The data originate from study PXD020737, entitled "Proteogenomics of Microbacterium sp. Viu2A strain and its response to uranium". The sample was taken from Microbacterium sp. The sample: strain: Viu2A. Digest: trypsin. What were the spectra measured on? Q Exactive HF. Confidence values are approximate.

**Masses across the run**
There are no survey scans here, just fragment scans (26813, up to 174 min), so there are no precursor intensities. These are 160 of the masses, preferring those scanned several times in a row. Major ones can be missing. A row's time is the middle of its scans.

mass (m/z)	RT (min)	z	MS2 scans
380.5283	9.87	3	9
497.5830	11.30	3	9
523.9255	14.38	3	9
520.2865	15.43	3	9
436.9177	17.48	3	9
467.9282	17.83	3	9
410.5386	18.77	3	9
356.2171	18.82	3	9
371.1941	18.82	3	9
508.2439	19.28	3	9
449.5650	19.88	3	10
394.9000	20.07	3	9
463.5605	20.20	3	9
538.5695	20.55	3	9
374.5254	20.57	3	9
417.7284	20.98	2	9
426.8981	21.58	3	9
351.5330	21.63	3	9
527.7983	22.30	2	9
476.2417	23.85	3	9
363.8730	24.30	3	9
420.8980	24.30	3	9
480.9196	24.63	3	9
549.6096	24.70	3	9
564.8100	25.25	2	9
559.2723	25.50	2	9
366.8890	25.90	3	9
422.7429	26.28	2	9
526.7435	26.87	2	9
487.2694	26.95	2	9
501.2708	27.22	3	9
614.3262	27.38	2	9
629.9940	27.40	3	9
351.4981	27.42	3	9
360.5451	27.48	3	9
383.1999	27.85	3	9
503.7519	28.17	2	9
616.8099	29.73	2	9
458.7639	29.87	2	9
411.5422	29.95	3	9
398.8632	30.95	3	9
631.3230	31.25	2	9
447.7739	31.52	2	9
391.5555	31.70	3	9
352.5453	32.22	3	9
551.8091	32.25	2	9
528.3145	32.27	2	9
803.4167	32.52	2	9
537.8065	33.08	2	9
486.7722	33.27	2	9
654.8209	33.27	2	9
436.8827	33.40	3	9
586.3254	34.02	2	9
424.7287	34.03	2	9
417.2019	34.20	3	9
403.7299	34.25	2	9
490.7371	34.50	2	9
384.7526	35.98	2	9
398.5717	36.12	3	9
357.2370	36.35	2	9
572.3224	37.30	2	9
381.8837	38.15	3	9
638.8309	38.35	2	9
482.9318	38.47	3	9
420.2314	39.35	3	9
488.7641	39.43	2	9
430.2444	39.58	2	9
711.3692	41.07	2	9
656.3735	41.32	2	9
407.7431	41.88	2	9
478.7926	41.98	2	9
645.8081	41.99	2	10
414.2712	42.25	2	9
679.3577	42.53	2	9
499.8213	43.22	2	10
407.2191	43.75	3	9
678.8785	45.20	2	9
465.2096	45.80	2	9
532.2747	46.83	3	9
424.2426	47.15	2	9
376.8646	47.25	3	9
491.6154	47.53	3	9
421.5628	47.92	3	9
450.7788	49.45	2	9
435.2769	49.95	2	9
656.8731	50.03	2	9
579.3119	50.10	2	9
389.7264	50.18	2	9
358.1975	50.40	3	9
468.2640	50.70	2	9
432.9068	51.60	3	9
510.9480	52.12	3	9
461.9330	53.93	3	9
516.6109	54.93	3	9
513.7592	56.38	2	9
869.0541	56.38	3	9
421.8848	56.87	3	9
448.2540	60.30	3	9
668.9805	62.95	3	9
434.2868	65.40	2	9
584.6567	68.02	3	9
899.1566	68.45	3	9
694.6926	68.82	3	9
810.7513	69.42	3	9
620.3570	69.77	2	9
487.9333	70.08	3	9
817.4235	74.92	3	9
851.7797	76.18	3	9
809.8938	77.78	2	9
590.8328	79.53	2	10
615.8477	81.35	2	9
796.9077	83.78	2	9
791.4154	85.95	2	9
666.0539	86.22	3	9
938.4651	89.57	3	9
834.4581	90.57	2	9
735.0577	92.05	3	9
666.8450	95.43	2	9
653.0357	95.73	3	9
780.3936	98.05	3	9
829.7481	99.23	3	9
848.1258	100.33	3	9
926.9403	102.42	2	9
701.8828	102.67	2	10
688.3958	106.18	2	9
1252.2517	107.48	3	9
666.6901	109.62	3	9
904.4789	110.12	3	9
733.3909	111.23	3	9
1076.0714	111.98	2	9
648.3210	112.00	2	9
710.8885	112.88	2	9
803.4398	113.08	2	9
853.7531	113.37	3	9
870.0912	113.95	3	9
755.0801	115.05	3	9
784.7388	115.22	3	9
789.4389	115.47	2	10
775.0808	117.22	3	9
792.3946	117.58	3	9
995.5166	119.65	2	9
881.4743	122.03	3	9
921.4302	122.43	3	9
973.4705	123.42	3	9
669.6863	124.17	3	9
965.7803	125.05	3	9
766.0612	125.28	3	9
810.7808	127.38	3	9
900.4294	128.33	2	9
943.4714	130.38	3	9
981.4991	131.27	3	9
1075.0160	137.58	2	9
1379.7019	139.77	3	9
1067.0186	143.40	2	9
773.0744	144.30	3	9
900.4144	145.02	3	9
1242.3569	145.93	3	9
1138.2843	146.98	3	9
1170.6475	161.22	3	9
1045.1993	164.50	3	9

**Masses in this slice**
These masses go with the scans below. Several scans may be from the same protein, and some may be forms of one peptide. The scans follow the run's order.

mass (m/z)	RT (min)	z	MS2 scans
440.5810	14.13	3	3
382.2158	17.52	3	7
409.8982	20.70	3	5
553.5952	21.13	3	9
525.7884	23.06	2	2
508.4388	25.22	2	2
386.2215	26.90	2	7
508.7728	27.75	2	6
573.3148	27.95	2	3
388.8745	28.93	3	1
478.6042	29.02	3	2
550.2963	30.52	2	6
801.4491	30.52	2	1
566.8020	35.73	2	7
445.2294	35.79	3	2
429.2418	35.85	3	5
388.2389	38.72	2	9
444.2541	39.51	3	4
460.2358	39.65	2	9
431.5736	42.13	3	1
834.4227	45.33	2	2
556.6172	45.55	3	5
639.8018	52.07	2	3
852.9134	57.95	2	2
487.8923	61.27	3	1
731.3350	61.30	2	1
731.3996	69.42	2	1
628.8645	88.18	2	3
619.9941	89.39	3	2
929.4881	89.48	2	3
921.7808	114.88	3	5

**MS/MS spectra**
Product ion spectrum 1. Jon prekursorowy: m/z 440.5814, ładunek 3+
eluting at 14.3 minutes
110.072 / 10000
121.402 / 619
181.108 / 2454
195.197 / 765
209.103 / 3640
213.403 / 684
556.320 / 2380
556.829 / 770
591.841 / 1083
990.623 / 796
Peak annotations: 556.320: y11++; 591.841: y12++ +A; 209.103: b2+ +HA; 181.108: a2+; 110.072: imm(H)
Sequence: HAVASVAQRPGAR
Probability: 60%
Could also be: something unlisted 40%

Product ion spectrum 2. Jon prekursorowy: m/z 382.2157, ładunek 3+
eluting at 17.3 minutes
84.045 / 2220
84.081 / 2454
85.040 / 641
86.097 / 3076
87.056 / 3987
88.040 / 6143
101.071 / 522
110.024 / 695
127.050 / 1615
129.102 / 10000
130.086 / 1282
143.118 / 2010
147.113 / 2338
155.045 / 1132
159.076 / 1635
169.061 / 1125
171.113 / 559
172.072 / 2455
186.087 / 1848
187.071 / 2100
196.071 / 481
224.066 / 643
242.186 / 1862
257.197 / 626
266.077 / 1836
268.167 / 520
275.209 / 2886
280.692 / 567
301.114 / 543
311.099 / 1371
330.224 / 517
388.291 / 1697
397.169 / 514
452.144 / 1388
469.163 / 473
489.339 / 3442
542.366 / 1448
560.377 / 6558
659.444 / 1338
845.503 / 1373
Peak annotations: 147.113: y1+ +K; 275.209: y2+ +K; 388.291: y3+ +L; 489.339: y4+ +T; 560.377: y5+ +A; 280.692: y5++; 659.444: y6+ +V; 330.224: y6++; 845.503: y8+ +DA; 172.072: b2+ +NG; 129.102: y1-H2O+; 130.086: y1-NH3+; 257.197: y2-H2O+; 542.366: y5-H2O+; 155.045: b2-NH3+; 469.163: b5-NH3+; 87.056: a1+; 143.118: internal-AV-CO; 159.076: internal-DA-CO; 171.113: internal-AV; 186.087: internal-GQ; 187.071: internal-DA; 242.186: internal-LK; 301.114: internal-GQD; 84.045: imm(Q-NH3); 84.081: imm(K-NH3); 86.097: imm(L/I); 88.040: imm(D); 101.071: imm(Q)
Sequence: NGQDAVATLKK
Probability: 99%

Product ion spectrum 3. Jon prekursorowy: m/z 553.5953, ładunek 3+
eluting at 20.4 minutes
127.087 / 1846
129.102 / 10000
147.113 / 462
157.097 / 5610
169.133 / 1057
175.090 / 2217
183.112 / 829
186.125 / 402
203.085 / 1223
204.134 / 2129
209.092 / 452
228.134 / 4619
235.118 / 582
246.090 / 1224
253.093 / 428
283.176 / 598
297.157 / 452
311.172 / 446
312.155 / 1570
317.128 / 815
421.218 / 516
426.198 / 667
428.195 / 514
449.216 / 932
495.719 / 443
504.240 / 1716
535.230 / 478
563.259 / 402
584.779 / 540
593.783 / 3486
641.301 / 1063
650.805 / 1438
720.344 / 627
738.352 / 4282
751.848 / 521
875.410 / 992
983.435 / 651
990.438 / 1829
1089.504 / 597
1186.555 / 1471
Peak annotations: 147.113: y1+ +K; 204.134: y2+ +G; 504.240: y6+; 641.301: y7+ +H; 738.352: y8+ +P; 875.410: y9+ +H; 990.438: y10+ +D; 495.719: y10++; 1089.504: y11+ +V; 1186.555: y12+ +P; 593.783: y12++; 650.805: y13++ +N; 751.848: y15++ +AM; 157.097: b2+ +GV; 228.134: b3+ +A; 186.125: y2-H2O+; 720.344: y8-H2O+; 584.779: y12-H2O++; 129.102: a2+; 175.090: internal-AM-CO; 203.085: internal-AM; 235.118: internal-HP; 246.090: internal-MN; 253.093: internal-DH; 311.172: internal-NPV; 312.155: internal-PVD; 317.128: internal-AMN; 426.198: internal-NPVD; 449.216: internal-PVDH
Sequence: GVAMNPVDHPHGGGEGK
Probability: 99%

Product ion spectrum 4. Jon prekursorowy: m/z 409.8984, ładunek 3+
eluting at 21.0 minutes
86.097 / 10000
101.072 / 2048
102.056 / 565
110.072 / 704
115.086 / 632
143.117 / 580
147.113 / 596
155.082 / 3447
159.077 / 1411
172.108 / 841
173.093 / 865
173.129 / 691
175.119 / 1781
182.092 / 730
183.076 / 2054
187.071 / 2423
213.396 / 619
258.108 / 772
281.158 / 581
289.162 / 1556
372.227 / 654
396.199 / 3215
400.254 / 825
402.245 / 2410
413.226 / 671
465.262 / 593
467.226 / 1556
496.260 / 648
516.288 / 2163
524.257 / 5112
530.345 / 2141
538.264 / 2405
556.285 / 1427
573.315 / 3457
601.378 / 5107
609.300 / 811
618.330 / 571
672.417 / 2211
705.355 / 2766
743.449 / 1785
Peak annotations: 147.113: y1+ +K; 530.345: y4+ +NIR; 601.378: y5+ +A; 672.417: y6+ +A; 743.449: y7+ +A; 372.227: y7++; 465.262: y9++ +GE; 182.092: b2-H2O+; 183.076: b2-NH3+; 281.158: b3-H2O+; 467.226: b5-H2O+; 538.264: b6-H2O+; 609.300: b7-H2O+; 101.072: a1+; 172.108: a2+; 159.077: internal-GE-CO; 187.071: internal-GE; 258.108: internal-GEA; 86.097: imm(L/I); 102.056: imm(E)
Sequence: QAVGEAAANIRK
Probability: 99%

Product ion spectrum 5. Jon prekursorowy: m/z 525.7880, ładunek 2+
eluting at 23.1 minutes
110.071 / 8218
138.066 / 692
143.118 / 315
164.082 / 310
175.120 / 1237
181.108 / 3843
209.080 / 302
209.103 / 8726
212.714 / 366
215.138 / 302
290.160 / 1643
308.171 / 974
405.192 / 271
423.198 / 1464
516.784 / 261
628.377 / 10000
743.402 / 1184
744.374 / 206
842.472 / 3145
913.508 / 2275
Peak annotations: 175.120: y1+ +R; 628.377: y6+; 743.402: y7+ +D; 842.472: y8+ +V; 913.508: y9+ +A; 209.103: b2+ +HA; 308.171: b3+ +V; 423.198: b4+ +D; 290.160: b3-H2O+; 405.192: b4-H2O+; 181.108: a2+; 516.784: precursor-H2O++; 110.071: imm(H)
Sequence: HAVDPSVVAR
Probability: 99%

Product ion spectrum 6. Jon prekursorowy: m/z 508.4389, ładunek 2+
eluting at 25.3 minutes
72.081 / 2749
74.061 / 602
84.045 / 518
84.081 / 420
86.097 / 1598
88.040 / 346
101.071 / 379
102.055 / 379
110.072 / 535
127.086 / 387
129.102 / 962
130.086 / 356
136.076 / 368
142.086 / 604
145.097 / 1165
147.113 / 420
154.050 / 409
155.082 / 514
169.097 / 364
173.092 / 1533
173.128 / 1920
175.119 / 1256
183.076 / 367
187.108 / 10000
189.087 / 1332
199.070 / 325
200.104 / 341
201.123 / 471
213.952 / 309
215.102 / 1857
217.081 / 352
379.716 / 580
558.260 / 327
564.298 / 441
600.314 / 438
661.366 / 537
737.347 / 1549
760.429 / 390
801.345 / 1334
Peak annotations: none made
Sequence: unassigned

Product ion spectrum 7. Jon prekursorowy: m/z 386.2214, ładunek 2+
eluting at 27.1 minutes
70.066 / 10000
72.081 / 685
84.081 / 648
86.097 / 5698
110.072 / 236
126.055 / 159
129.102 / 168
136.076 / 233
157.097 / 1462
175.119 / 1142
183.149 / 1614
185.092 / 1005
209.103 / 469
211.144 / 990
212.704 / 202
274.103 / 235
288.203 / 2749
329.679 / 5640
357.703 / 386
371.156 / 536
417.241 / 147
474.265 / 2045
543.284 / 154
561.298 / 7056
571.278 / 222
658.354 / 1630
Peak annotations: 175.119: y1+ +R; 288.203: y2+ +I; 417.241: y3+ +E; 474.265: y4+ +G; 561.298: y5+ +S; 658.354: y6+ +P; 329.679: y6++; 211.144: b2+ +LP; 543.284: y5-H2O+; 183.149: a2+; 157.097: internal-PS-CO; 185.092: internal-PS; 274.103: internal-SGE; 371.156: internal-PSGE; 70.066: imm(P); 86.097: imm(L/I)
Sequence: LPSGEIR
Probability: 99%

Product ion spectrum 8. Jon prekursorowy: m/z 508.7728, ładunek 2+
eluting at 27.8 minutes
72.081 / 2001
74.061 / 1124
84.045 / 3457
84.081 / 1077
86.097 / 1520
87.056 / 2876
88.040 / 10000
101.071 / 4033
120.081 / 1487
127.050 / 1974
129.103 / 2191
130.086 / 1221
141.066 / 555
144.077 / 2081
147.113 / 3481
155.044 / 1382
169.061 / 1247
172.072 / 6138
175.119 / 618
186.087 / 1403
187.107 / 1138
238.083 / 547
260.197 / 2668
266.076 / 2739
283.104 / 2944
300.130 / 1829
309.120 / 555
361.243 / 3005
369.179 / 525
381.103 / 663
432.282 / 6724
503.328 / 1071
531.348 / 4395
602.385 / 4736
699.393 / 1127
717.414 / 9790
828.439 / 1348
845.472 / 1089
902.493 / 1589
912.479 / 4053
Against scan 2, the neutral mass is about 128.09 Da lighter. The peaks in common include scan 2's b2+ and y1+. Moved by the same mass: scan 2's y3+ to 260.197 (y2+ here), y4+ to 361.243 (y3+ here), y5+ to 432.282 (y4+ here), y6+ to 531.348 (y5+ here), y8+ to 717.414 (y7+ here).
Peak annotations: 147.113: y1+ +K; 260.197: y2+ +L; 361.243: y3+ +T; 432.282: y4+ +A; 531.348: y5+ +V; 602.385: y6+ +A; 717.414: y7+ +D; 845.472: y8+ +Q; 902.493: y9+ +G; 172.072: b2+ +NG; 300.130: b3+ +Q; 129.103: y1-H2O+; 130.086: y1-NH3+; 828.439: y8-NH3+; 155.044: b2-NH3+; 283.104: b3-NH3+; 87.056: a1+; 144.077: a2+; 186.087: internal-GQ; 72.081: imm(V); 74.061: imm(T); 84.045: imm(Q-NH3); 84.081: imm(K-NH3); 86.097: imm(L/I); 88.040: imm(D); 101.071: imm(Q)
Sequence: NGQDAVATLK
Probability: 99%

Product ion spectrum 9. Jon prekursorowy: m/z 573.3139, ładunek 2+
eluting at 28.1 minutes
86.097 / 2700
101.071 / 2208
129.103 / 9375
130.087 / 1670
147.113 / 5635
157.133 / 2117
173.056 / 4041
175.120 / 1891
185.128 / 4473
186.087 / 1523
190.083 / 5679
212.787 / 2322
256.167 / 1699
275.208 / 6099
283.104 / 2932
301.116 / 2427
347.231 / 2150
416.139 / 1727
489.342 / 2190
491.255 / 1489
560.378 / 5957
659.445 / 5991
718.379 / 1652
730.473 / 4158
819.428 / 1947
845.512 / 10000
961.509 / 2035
Compared with scan 2, this peptide measures about 0.99 Da heavier. Recurring here: scan 2's y1+, y2+, y4+, y5+, y6+ and y8+. Shifted by that mass: that scan's b2+ to 173.056.
Peak annotations: 147.113: y1+ +K; 275.208: y2+ +K; 489.342: y4+ +TL; 560.378: y5+ +A; 659.445: y6+ +V; 845.512: y8+ +DA; 173.056: b2+ +N[Deamidated]G; 301.116: b3+ +Q; 416.139: b4+ +D; 129.103: y1-H2O+; 130.087: y1-NH3+; 283.104: b3-H2O+; 491.255: b10-H2O++; 186.087: internal-GQ; 86.097: imm(L/I); 101.071: imm(Q)
Sequence: N[Deamidated]GQDAVATLKK
Probability: 98%

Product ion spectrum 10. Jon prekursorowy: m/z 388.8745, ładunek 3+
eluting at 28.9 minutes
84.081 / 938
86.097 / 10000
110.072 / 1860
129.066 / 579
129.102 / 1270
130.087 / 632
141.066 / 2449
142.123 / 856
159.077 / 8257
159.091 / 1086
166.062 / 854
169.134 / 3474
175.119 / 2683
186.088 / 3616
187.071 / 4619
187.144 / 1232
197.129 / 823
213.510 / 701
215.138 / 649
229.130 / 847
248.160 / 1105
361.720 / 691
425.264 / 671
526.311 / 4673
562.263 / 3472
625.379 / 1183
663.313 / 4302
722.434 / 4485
Peak annotations: 175.119: y1+ +R; 425.264: y3+ +LH; 526.311: y4+ +T; 625.379: y5+ +V; 722.434: y6+ +P; 361.720: y6++; 187.071: b2+ +DA; 159.077: a2+; 129.066: internal-AG; 169.134: internal-PV-CO; 186.088: internal-AGG; 187.144: internal-TL-CO; 197.129: internal-PV; 215.138: internal-TL; 86.097: imm(L/I); 110.072: imm(H)
Sequence: DAAGGAPVTLHR
Probability: 99%

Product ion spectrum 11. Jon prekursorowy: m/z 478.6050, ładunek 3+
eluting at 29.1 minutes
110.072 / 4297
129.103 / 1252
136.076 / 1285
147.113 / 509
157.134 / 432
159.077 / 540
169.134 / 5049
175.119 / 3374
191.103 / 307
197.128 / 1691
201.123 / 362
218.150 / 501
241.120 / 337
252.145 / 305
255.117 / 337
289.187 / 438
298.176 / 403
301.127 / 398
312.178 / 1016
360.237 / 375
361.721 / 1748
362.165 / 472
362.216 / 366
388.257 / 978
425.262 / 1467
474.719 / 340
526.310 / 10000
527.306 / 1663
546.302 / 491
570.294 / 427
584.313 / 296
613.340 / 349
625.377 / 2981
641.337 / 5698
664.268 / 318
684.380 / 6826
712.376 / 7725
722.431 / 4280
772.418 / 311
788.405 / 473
Relative to scan 10, this peptide measures about 269.19 Da heavier. Shared peaks include scan 10's y1+, y3+, y4+, y5+, y6+ and y6++.
Peak annotations: 175.119: y1+ +R; 312.178: y2+ +H; 425.262: y3+ +L; 526.310: y4+ +T; 625.377: y5+ +V; 722.431: y6+ +P; 361.721: y6++; 584.313: b6+; 641.337: b7+ +G; 712.376: b8+ +A; 613.340: a7+; 684.380: a8+; 169.134: internal-PV-CO; 197.128: internal-PV; 201.123: internal-VT; 298.176: internal-PVT; 110.072: imm(H)
Sequence: LRDAAGGAPVTLHR
Probability: 99%

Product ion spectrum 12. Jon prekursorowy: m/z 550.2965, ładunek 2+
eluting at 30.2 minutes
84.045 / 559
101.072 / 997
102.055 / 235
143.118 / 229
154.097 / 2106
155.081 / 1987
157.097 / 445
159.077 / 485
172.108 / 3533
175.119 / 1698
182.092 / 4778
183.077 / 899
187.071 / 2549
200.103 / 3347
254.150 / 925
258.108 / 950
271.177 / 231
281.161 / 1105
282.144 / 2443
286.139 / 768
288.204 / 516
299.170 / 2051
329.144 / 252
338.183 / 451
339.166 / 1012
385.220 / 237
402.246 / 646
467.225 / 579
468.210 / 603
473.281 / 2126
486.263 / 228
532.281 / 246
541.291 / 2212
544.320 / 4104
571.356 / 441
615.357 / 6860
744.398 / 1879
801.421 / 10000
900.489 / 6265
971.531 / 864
Against scan 4, the neutral mass is about 128.09 Da lighter. Moved by the same mass: scan 4's y4+ to 402.246 (y3+ here), y5+ to 473.281 (y4+ here), y6+ to 544.320 (y5+ here), y7+ to 615.357 (y6+ here).
Peak annotations: 175.119: y1+ +R; 288.204: y2+ +I; 402.246: y3+ +N; 473.281: y4+ +A; 544.320: y5+ +A; 615.357: y6+ +A; 744.398: y7+ +E; 801.421: y8+ +G; 900.489: y9+ +V; 971.531: y10+ +A; 486.263: y10++; 200.103: b2+ +QA; 299.170: b3+ +V; 385.220: y3-NH3+; 182.092: b2-H2O+; 183.077: b2-NH3+; 281.161: b3-H2O+; 282.144: b3-NH3+; 338.183: b4-H2O+; 339.166: b4-NH3+; 467.225: b5-H2O+; 468.210: b5-NH3+; 101.072: a1+; 172.108: a2+; 271.177: a3+; 541.291: precursor-H2O++; 157.097: internal-VG; 159.077: internal-GE-CO; 187.071: internal-GE; 258.108: internal-GEA; 286.139: internal-VGE; 329.144: internal-GEAA; 84.045: imm(E-H2O); 102.055: imm(E)
Sequence: QAVGEAAANIR
Probability: 99%

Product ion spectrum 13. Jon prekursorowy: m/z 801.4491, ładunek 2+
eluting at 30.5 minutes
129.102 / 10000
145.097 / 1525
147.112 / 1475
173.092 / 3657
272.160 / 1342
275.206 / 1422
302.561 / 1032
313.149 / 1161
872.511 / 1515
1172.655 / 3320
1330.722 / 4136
Peak annotations: 147.112: y1+ +K; 275.206: y2+ +K; 872.511: y9+; 1172.655: y12+ +GDK; 1330.722: y14+ +SA; 173.092: b2+ +TA; 272.160: b3+ +V; 129.102: y1-H2O+; 145.097: a2+
Sequence: TAVSAGDKAAAEAALKK
Probability: 90%

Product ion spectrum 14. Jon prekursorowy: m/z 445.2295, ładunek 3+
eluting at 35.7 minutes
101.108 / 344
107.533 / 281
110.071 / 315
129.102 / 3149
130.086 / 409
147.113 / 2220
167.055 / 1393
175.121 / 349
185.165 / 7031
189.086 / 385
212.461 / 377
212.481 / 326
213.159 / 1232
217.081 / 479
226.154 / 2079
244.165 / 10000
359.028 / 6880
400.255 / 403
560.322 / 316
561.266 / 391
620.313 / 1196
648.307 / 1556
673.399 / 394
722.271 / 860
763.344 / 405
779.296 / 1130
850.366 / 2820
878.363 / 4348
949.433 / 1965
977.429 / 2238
Peak annotations: none made
Sequence: unassigned

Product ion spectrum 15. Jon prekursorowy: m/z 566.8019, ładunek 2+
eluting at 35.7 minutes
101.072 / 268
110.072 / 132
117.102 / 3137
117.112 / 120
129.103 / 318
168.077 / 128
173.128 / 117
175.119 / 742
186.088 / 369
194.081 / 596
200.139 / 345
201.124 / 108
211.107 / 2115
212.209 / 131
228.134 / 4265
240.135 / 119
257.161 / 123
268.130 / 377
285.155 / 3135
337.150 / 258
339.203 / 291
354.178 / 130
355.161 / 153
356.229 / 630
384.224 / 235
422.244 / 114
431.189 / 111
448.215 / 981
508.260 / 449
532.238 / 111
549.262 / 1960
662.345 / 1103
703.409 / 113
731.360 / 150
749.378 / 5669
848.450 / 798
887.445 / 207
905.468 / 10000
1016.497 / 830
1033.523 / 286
Peak annotations: 175.119: y1+ +R; 448.215: y4+ +GSE; 549.262: y5+ +T; 662.345: y6+ +L; 749.378: y7+ +S; 848.450: y8+ +V; 905.468: y9+ +G; 1033.523: y10+ +Q; 228.134: b2+ +VQ; 285.155: b3+ +G; 384.224: b4+ +V; 431.189: y4-NH3+; 532.238: y5-NH3+; 1016.497: y10-NH3+; 508.260: y10-H2O++; 211.107: b2-NH3+; 268.130: b3-NH3+; 200.139: a2+; 257.161: a3+; 356.229: a4+; 173.128: internal-SL-CO; 186.088: internal-QG; 201.124: internal-SL; 101.072: imm(Q)
Sequence: VQGVSLTGSER
Probability: 99%

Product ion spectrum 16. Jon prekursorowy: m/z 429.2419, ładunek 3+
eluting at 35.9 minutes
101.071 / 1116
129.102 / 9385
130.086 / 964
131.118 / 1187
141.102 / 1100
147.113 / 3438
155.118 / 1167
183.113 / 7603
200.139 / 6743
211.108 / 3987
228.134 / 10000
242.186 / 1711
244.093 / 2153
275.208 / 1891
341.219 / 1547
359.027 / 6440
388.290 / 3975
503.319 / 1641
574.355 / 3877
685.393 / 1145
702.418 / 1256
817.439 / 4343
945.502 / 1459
Peak annotations: 147.113: y1+ +K; 275.208: y2+ +K; 388.290: y3+ +L; 503.319: y4+ +D; 574.355: y5+ +A; 702.418: y6+ +Q; 817.439: y7+ +D; 945.502: y8+ +Q; 228.134: b2+ +LN; 341.219: b3+ +L; 129.102: y1-H2O+; 130.086: y1-NH3+; 685.393: y6-NH3+; 211.108: b2-NH3+; 200.139: a2+; 242.186: internal-LK; 244.093: internal-QD; 101.071: imm(Q)
Sequence: LNLQDQADLKK
Probability: 99%

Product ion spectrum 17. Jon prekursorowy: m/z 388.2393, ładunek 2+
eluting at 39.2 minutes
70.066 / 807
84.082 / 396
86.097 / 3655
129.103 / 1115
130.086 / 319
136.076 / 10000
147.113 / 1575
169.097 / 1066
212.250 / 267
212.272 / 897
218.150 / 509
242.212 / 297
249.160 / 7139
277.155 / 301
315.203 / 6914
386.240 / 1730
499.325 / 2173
Peak annotations: 147.113: y1+ +K; 218.150: y2+ +A; 315.203: y3+ +P; 386.240: y4+ +A; 499.325: y5+ +L; 277.155: b2+ +YI; 129.103: y1-H2O+; 130.086: y1-NH3+; 249.160: a2+; 169.097: internal-AP; 70.066: imm(P); 84.082: imm(K-NH3); 86.097: imm(L/I); 136.076: imm(Y)
Sequence: YILAPAK
Probability: 99%

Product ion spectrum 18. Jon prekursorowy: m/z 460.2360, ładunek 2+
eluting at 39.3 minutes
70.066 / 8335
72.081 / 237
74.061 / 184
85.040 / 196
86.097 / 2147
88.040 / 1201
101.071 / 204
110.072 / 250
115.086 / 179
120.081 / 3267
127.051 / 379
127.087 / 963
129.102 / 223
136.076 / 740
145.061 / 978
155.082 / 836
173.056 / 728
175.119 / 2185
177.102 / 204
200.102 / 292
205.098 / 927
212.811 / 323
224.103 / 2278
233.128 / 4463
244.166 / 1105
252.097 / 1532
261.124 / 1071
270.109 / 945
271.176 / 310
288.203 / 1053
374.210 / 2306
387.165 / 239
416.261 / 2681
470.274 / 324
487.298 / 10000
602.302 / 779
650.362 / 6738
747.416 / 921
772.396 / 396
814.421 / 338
Peak annotations: 175.119: y1+ +R; 288.203: y2+ +L; 416.261: y3+ +Q; 487.298: y4+ +A; 650.362: y5+ +Y; 747.416: y6+ +P; 374.210: y6++; 173.056: b2+ +DG; 270.109: b3+ +P; 271.176: y2-NH3+; 470.274: y4-NH3+; 252.097: b3-H2O+; 88.040: a1+; 145.061: a2+; 127.087: internal-GP-CO; 155.082: internal-GP; 200.102: internal-AQ; 233.128: internal-PY-CO; 261.124: internal-PY; 70.066: imm(P); 86.097: imm(L/I); 101.071: imm(Q); 136.076: imm(Y)
Sequence: DGPYAQLR
Probability: 99%

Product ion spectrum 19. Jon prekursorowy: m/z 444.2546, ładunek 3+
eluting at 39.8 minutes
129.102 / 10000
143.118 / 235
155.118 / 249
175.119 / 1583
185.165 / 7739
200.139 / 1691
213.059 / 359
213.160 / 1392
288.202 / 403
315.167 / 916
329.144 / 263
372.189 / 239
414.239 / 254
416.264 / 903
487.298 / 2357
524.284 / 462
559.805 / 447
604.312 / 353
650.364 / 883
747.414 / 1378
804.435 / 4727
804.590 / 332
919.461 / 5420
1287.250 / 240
Relative to scan 18, the neutral mass is about 411.28 Da heavier. Recurring here: scan 18's y1+, y2+, y3+, y4+, y5+ and y6+.
Peak annotations: 175.119: y1+ +R; 288.202: y2+ +L; 416.264: y3+ +Q; 487.298: y4+ +A; 650.364: y5+ +Y; 747.414: y6+ +P; 804.435: y7+ +G; 919.461: y8+ +D; 524.284: y9++ +K; 559.805: y10++ +A; 213.160: b2+ +LV; 185.165: a2+; 200.139: internal-AK; 315.167: internal-AKD; 372.189: internal-AKDG
Sequence: LVAKDGPYAQLR
Probability: 99%

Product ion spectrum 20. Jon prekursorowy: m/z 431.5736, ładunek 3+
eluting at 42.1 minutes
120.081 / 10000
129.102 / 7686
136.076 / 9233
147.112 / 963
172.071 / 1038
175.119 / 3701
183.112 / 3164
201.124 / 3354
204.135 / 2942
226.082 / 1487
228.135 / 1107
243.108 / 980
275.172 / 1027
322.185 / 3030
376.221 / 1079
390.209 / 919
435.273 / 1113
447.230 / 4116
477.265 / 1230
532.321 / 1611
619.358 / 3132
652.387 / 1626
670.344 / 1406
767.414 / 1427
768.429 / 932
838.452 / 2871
Peak annotations: 175.119: y1+ +R; 652.387: y6+; 767.414: y7+ +D; 838.452: y8+ +A; 228.135: b2+ +LN
Sequence: LNGAVADAAHVVR
Probability: 90%

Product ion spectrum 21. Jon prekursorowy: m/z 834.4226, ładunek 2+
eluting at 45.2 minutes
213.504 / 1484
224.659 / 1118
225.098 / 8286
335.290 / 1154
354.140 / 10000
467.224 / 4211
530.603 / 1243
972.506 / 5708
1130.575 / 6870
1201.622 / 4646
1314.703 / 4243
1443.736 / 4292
Peak annotations: 972.506: y9+; 1130.575: y11+ +GT; 1201.622: y12+ +A; 1314.703: y13+ +I; 1443.736: y14+ +E; 225.098: b2+ +SH; 354.140: b3+ +E; 467.224: b4+ +I
Sequence: SHEIAGTPTVDINGTR
Probability: 90%

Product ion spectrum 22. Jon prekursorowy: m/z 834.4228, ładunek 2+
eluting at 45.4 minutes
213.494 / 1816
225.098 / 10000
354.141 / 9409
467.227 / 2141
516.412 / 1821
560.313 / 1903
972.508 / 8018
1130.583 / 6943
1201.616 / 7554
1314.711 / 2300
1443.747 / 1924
Same precursor as scan 21 and at about the same time. The peaks in common include scan 21's b2+, b3+, b4+, y9+, y11+, y12+, y13+ and y14+.
Peak annotations: 560.313: y5+; 972.508: y9+; 1130.583: y11+ +GT; 1201.616: y12+ +A; 1314.711: y13+ +I; 1443.747: y14+ +E; 225.098: b2+ +SH; 354.141: b3+ +E; 467.227: b4+ +I
Sequence: SHEIAGTPTVDINGTR
Probability: 90%

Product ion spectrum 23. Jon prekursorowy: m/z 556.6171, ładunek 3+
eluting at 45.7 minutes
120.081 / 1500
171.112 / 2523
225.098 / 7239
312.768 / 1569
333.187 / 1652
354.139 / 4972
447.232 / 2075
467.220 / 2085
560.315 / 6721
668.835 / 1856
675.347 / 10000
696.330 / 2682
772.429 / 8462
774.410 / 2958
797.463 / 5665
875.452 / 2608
Same neutral mass as scan 21, at another charge and at about the same time. Recurring here: that scan's b2+, b3+ and b4+.
Peak annotations: 333.187: y3+ +GTR; 447.232: y4+ +N; 560.315: y5+ +I; 675.347: y6+ +D; 774.410: y7+ +V; 875.452: y8+ +T; 225.098: b2+ +SH; 354.139: b3+ +E; 467.220: b4+ +I; 696.330: b7+ +AGT
Sequence: SHEIAGTPTVDINGTR
Probability: 99%

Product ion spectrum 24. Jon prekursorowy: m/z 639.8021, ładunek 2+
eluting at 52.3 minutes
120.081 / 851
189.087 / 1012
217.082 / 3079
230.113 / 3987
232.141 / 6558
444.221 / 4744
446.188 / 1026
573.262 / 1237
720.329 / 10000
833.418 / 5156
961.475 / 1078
Peak annotations: 232.141: y2+ +GR; 444.221: y4+ +PD; 573.262: y5+ +E; 720.329: y6+ +F; 833.418: y7+ +I; 961.475: y8+ +Q; 217.082: b2+ +TD; 446.188: b4+ +TQ; 189.087: a2+; 230.113: internal-TQ; 120.081: imm(F)
Sequence: TDTQIFEPDGR
Probability: 99%

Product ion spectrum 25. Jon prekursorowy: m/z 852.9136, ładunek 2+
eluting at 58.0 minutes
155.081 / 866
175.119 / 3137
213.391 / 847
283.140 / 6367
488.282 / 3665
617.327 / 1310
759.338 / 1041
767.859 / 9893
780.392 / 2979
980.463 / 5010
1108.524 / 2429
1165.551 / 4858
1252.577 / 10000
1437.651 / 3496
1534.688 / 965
Peak annotations: 175.119: y1+ +R; 488.282: y4+ +ALE; 617.327: y5+ +E; 780.392: y6+ +Y; 980.463: y8+ +EA; 1108.524: y9+ +Q; 1165.551: y10+ +G; 1252.577: y11+ +S; 1437.651: y13+ +GQ; 1534.688: y14+ +P; 767.859: y14++; 759.338: y14-NH3++; 155.081: internal-PG; 283.140: internal-PGQ
Sequence: VAPGQSGQEAYEALER
Probability: 99%

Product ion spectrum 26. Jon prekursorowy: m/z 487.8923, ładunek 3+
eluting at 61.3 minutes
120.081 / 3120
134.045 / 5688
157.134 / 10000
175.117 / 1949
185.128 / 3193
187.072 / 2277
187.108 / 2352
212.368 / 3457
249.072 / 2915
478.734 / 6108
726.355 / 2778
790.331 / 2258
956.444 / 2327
Peak annotations: 134.045: y1+ +D; 249.072: y2+ +D; 956.444: b8+; 478.734: b8++; 187.072: internal-AD; 187.108: internal-VS; 120.081: imm(F)
Sequence: HRASELFDVSADD
Probability: 90%

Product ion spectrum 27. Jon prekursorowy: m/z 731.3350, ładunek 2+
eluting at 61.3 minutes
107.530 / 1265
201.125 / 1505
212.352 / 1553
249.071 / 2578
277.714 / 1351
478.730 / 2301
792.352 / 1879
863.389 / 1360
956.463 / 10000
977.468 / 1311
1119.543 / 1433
Same neutral mass as scan 26, at another charge and at about the same time. Shared peaks include scan 26's b8+, b8++ and y2+.
Peak annotations: 249.071: y2+ +DD; 956.463: b8+; 478.730: b8++; 863.389: y8-H2O+
Sequence: HRASELFDVSADD
Probability: 60%
Could also be: something unlisted 40%

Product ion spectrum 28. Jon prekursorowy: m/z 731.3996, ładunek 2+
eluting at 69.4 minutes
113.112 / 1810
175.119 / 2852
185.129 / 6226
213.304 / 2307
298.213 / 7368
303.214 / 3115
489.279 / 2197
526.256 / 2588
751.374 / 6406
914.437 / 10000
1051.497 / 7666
Peak annotations: 175.119: y1+ +R; 303.214: y2+ +K; 489.279: y4+ +GE; 751.374: y6+ +FD; 914.437: y7+ +Y; 1051.497: y8+ +H; 526.256: y8++; 185.129: b2+ +IA; 298.213: b3+ +L
Sequence: IALLHYFDGEKR
Probability: 99%

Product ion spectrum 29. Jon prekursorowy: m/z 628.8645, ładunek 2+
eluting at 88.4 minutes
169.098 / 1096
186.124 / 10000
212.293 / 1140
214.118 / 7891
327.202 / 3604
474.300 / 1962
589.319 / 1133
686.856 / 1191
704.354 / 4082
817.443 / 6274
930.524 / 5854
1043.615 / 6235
Peak annotations: 474.300: y4+; 704.354: y6+ +DD; 817.443: y7+ +I; 930.524: y8+ +L; 1043.615: y9+ +L; 214.118: b2+ +NV; 327.202: b3+ +L; 186.124: a2+
Sequence: NVLLIDDSIVR
Probability: 99%

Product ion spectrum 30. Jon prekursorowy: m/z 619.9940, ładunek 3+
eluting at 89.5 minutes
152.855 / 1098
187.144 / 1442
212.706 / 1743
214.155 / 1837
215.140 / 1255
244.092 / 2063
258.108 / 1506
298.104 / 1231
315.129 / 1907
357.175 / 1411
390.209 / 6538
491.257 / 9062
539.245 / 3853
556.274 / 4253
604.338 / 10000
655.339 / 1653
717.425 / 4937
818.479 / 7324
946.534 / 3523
Peak annotations: 390.209: y4+; 491.257: y5+ +T; 604.338: y6+ +L; 717.425: y7+ +L; 818.479: y8+ +T; 946.534: y10+ +GA; 357.175: b3+ +QID; 556.274: b5+ +QA; 655.339: b6+ +V; 539.245: b5-NH3+; 214.155: a2+; 187.144: internal-TL-CO; 215.140: internal-TL; 244.092: internal-DQ; 258.108: internal-EQ; 315.129: internal-DQA
Sequence: QIDQAVEQGATLLTGGTR
Probability: 99%

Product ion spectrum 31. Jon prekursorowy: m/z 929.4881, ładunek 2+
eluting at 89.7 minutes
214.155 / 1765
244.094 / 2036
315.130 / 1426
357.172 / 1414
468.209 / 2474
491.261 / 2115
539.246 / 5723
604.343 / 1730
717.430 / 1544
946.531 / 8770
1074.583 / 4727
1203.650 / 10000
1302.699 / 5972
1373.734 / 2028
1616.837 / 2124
The same neutral mass as scan 30, at another charge and at about the same time. Shared peaks include that scan's b3+, y5+, y6+, y7+ and y10+.
Peak annotations: 491.261: y5+; 604.343: y6+ +L; 717.430: y7+ +L; 946.531: y10+ +GAT; 1074.583: y11+ +Q; 1203.650: y12+ +E; 1302.699: y13+ +V; 1373.734: y14+ +A; 1616.837: y16+ +DQ; 357.172: b3+ +QID; 468.209: b4-NH3+; 539.246: b5-NH3+; 214.155: a2+; 244.094: internal-DQ; 315.130: internal-DQA
Sequence: QIDQAVEQGATLLTGGTR
Probability: 99%

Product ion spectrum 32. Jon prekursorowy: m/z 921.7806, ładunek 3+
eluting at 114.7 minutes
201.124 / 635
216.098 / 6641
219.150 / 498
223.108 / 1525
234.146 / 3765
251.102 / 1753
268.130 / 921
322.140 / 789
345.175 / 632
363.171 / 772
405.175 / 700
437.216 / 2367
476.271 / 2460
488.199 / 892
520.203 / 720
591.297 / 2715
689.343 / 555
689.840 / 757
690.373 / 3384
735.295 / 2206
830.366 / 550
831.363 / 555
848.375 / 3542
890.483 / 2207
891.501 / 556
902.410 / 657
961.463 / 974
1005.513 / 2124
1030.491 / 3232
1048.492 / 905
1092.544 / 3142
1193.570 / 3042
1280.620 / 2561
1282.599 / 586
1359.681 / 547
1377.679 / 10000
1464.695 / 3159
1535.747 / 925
Peak annotations: none made
Sequence: no reliable match

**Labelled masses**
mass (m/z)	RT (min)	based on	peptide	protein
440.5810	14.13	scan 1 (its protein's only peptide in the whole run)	HAVASVAQRPGAR (uncertain)	IclR family transcriptional regulator (A0ACD4B9I3), if the peptide is right (rests on one peptide)
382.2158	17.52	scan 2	NGQDAVATLKK	rpsG
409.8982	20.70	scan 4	QAVGEAAANIRK	rplF
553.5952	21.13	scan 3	GVAMNPVDHPHGGGEGK	rplB
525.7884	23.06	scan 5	HAVDPSVVAR	5-oxoprolinase/urea amidolyase family protein (A0AAD3ZY50)
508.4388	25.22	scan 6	unlabelled	-
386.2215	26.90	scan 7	LPSGEIR	rplB
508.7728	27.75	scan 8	NGQDAVATLK	rpsG
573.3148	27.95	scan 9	N[Deamidated]GQDAVATLKK	rpsG
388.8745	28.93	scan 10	DAAGGAPVTLHR	cutC
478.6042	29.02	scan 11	LRDAAGGAPVTLHR	cutC
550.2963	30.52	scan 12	QAVGEAAANIR	rplF
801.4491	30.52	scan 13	TAVSAGDKAAAEAALKK	rpsT
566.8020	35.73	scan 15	VQGVSLTGSER	NAD-dependent succinate-semialdehyde dehydrogenase (A0AAD3X368)
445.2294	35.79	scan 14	unlabelled	-
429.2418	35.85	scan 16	LNLQDQADLKK	DsbA family protein (A0ACD4B497)
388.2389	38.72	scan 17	YILAPAK	rplB
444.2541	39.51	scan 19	LVAKDGPYAQLR	rplB
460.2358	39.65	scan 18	DGPYAQLR	rplB
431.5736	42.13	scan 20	LNGAVADAAHVVR	Acyl-CoA/acyl-ACP dehydrogenase (A0AAJ5SKD5)
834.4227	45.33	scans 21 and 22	SHEIAGTPTVDINGTR	DsbA family protein (A0ACD4B497)
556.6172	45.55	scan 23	SHEIAGTPTVDINGTR	DsbA family protein (A0ACD4B497)
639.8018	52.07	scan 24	TDTQIFEPDGR	Alpha/beta hydrolase (A0ACD4B3A5)
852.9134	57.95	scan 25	VAPGQSGQEAYEALER	a variant or close relative of Dipeptidase (A0ACD4B9U6)
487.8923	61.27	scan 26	HRASELFDVSADD	CTP synthase (A0ACD4B9K5)
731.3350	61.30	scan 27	HRASELFDVSADD (uncertain)	CTP synthase (A0ACD4B9K5), if the peptide is right
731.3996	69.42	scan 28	IALLHYFDGEKR	rplB
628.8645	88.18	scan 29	NVLLIDDSIVR	purF
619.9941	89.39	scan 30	QIDQAVEQGATLLTGGTR	NAD-dependent succinate-semialdehyde dehydrogenase (A0AAD3X368)
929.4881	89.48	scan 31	QIDQAVEQGATLLTGGTR	NAD-dependent succinate-semialdehyde dehydrogenase (A0AAD3X368)
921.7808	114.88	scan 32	unlabelled	-

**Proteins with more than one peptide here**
- Scans 2, 8 and 9: 2 peptides of 30S ribosomal protein S7 (rpsG, A0ACD4B4C4, Microbacterium maritypicum). These scans cover residues 54-64 of its 156 residues.
- Scans 3, 7, 17, 18, 19 and 28: 6 peptides of 50S ribosomal protein L2 (rplB, A0ACD4B3S3, Microbacterium maritypicum). These scans cover residues 92-110, 165-183 and 223-239 of its 279 residues.
- Scans 4 and 12: 2 peptides of Large ribosomal subunit protein uL6 (rplF, A0AAD3X3L4, Microbacterium maritypicum). These scans cover residues 139-150 of its 178 residues.
- Scans 10 and 11: 2 peptides of PF03932 family protein CutC (cutC, A0AAD3X4G7, Microbacterium maritypicum). These scans cover residues 115-128 of its 245 residues.
- Scans 15, 30 and 31: 2 peptides of NAD-dependent succinate-semialdehyde dehydrogenase (F6W70_03230, A0AAD3X368, Microbacterium maritypicum). These scans cover residues 202-212 and 319-336 of its 454 residues.
- Scans 16, 21, 22 and 23: 2 peptides of DsbA family protein (NMQ05_14485, A0ACD4B497, Microbacterium maritypicum). These scans cover residues 190-216 of its 222 residues.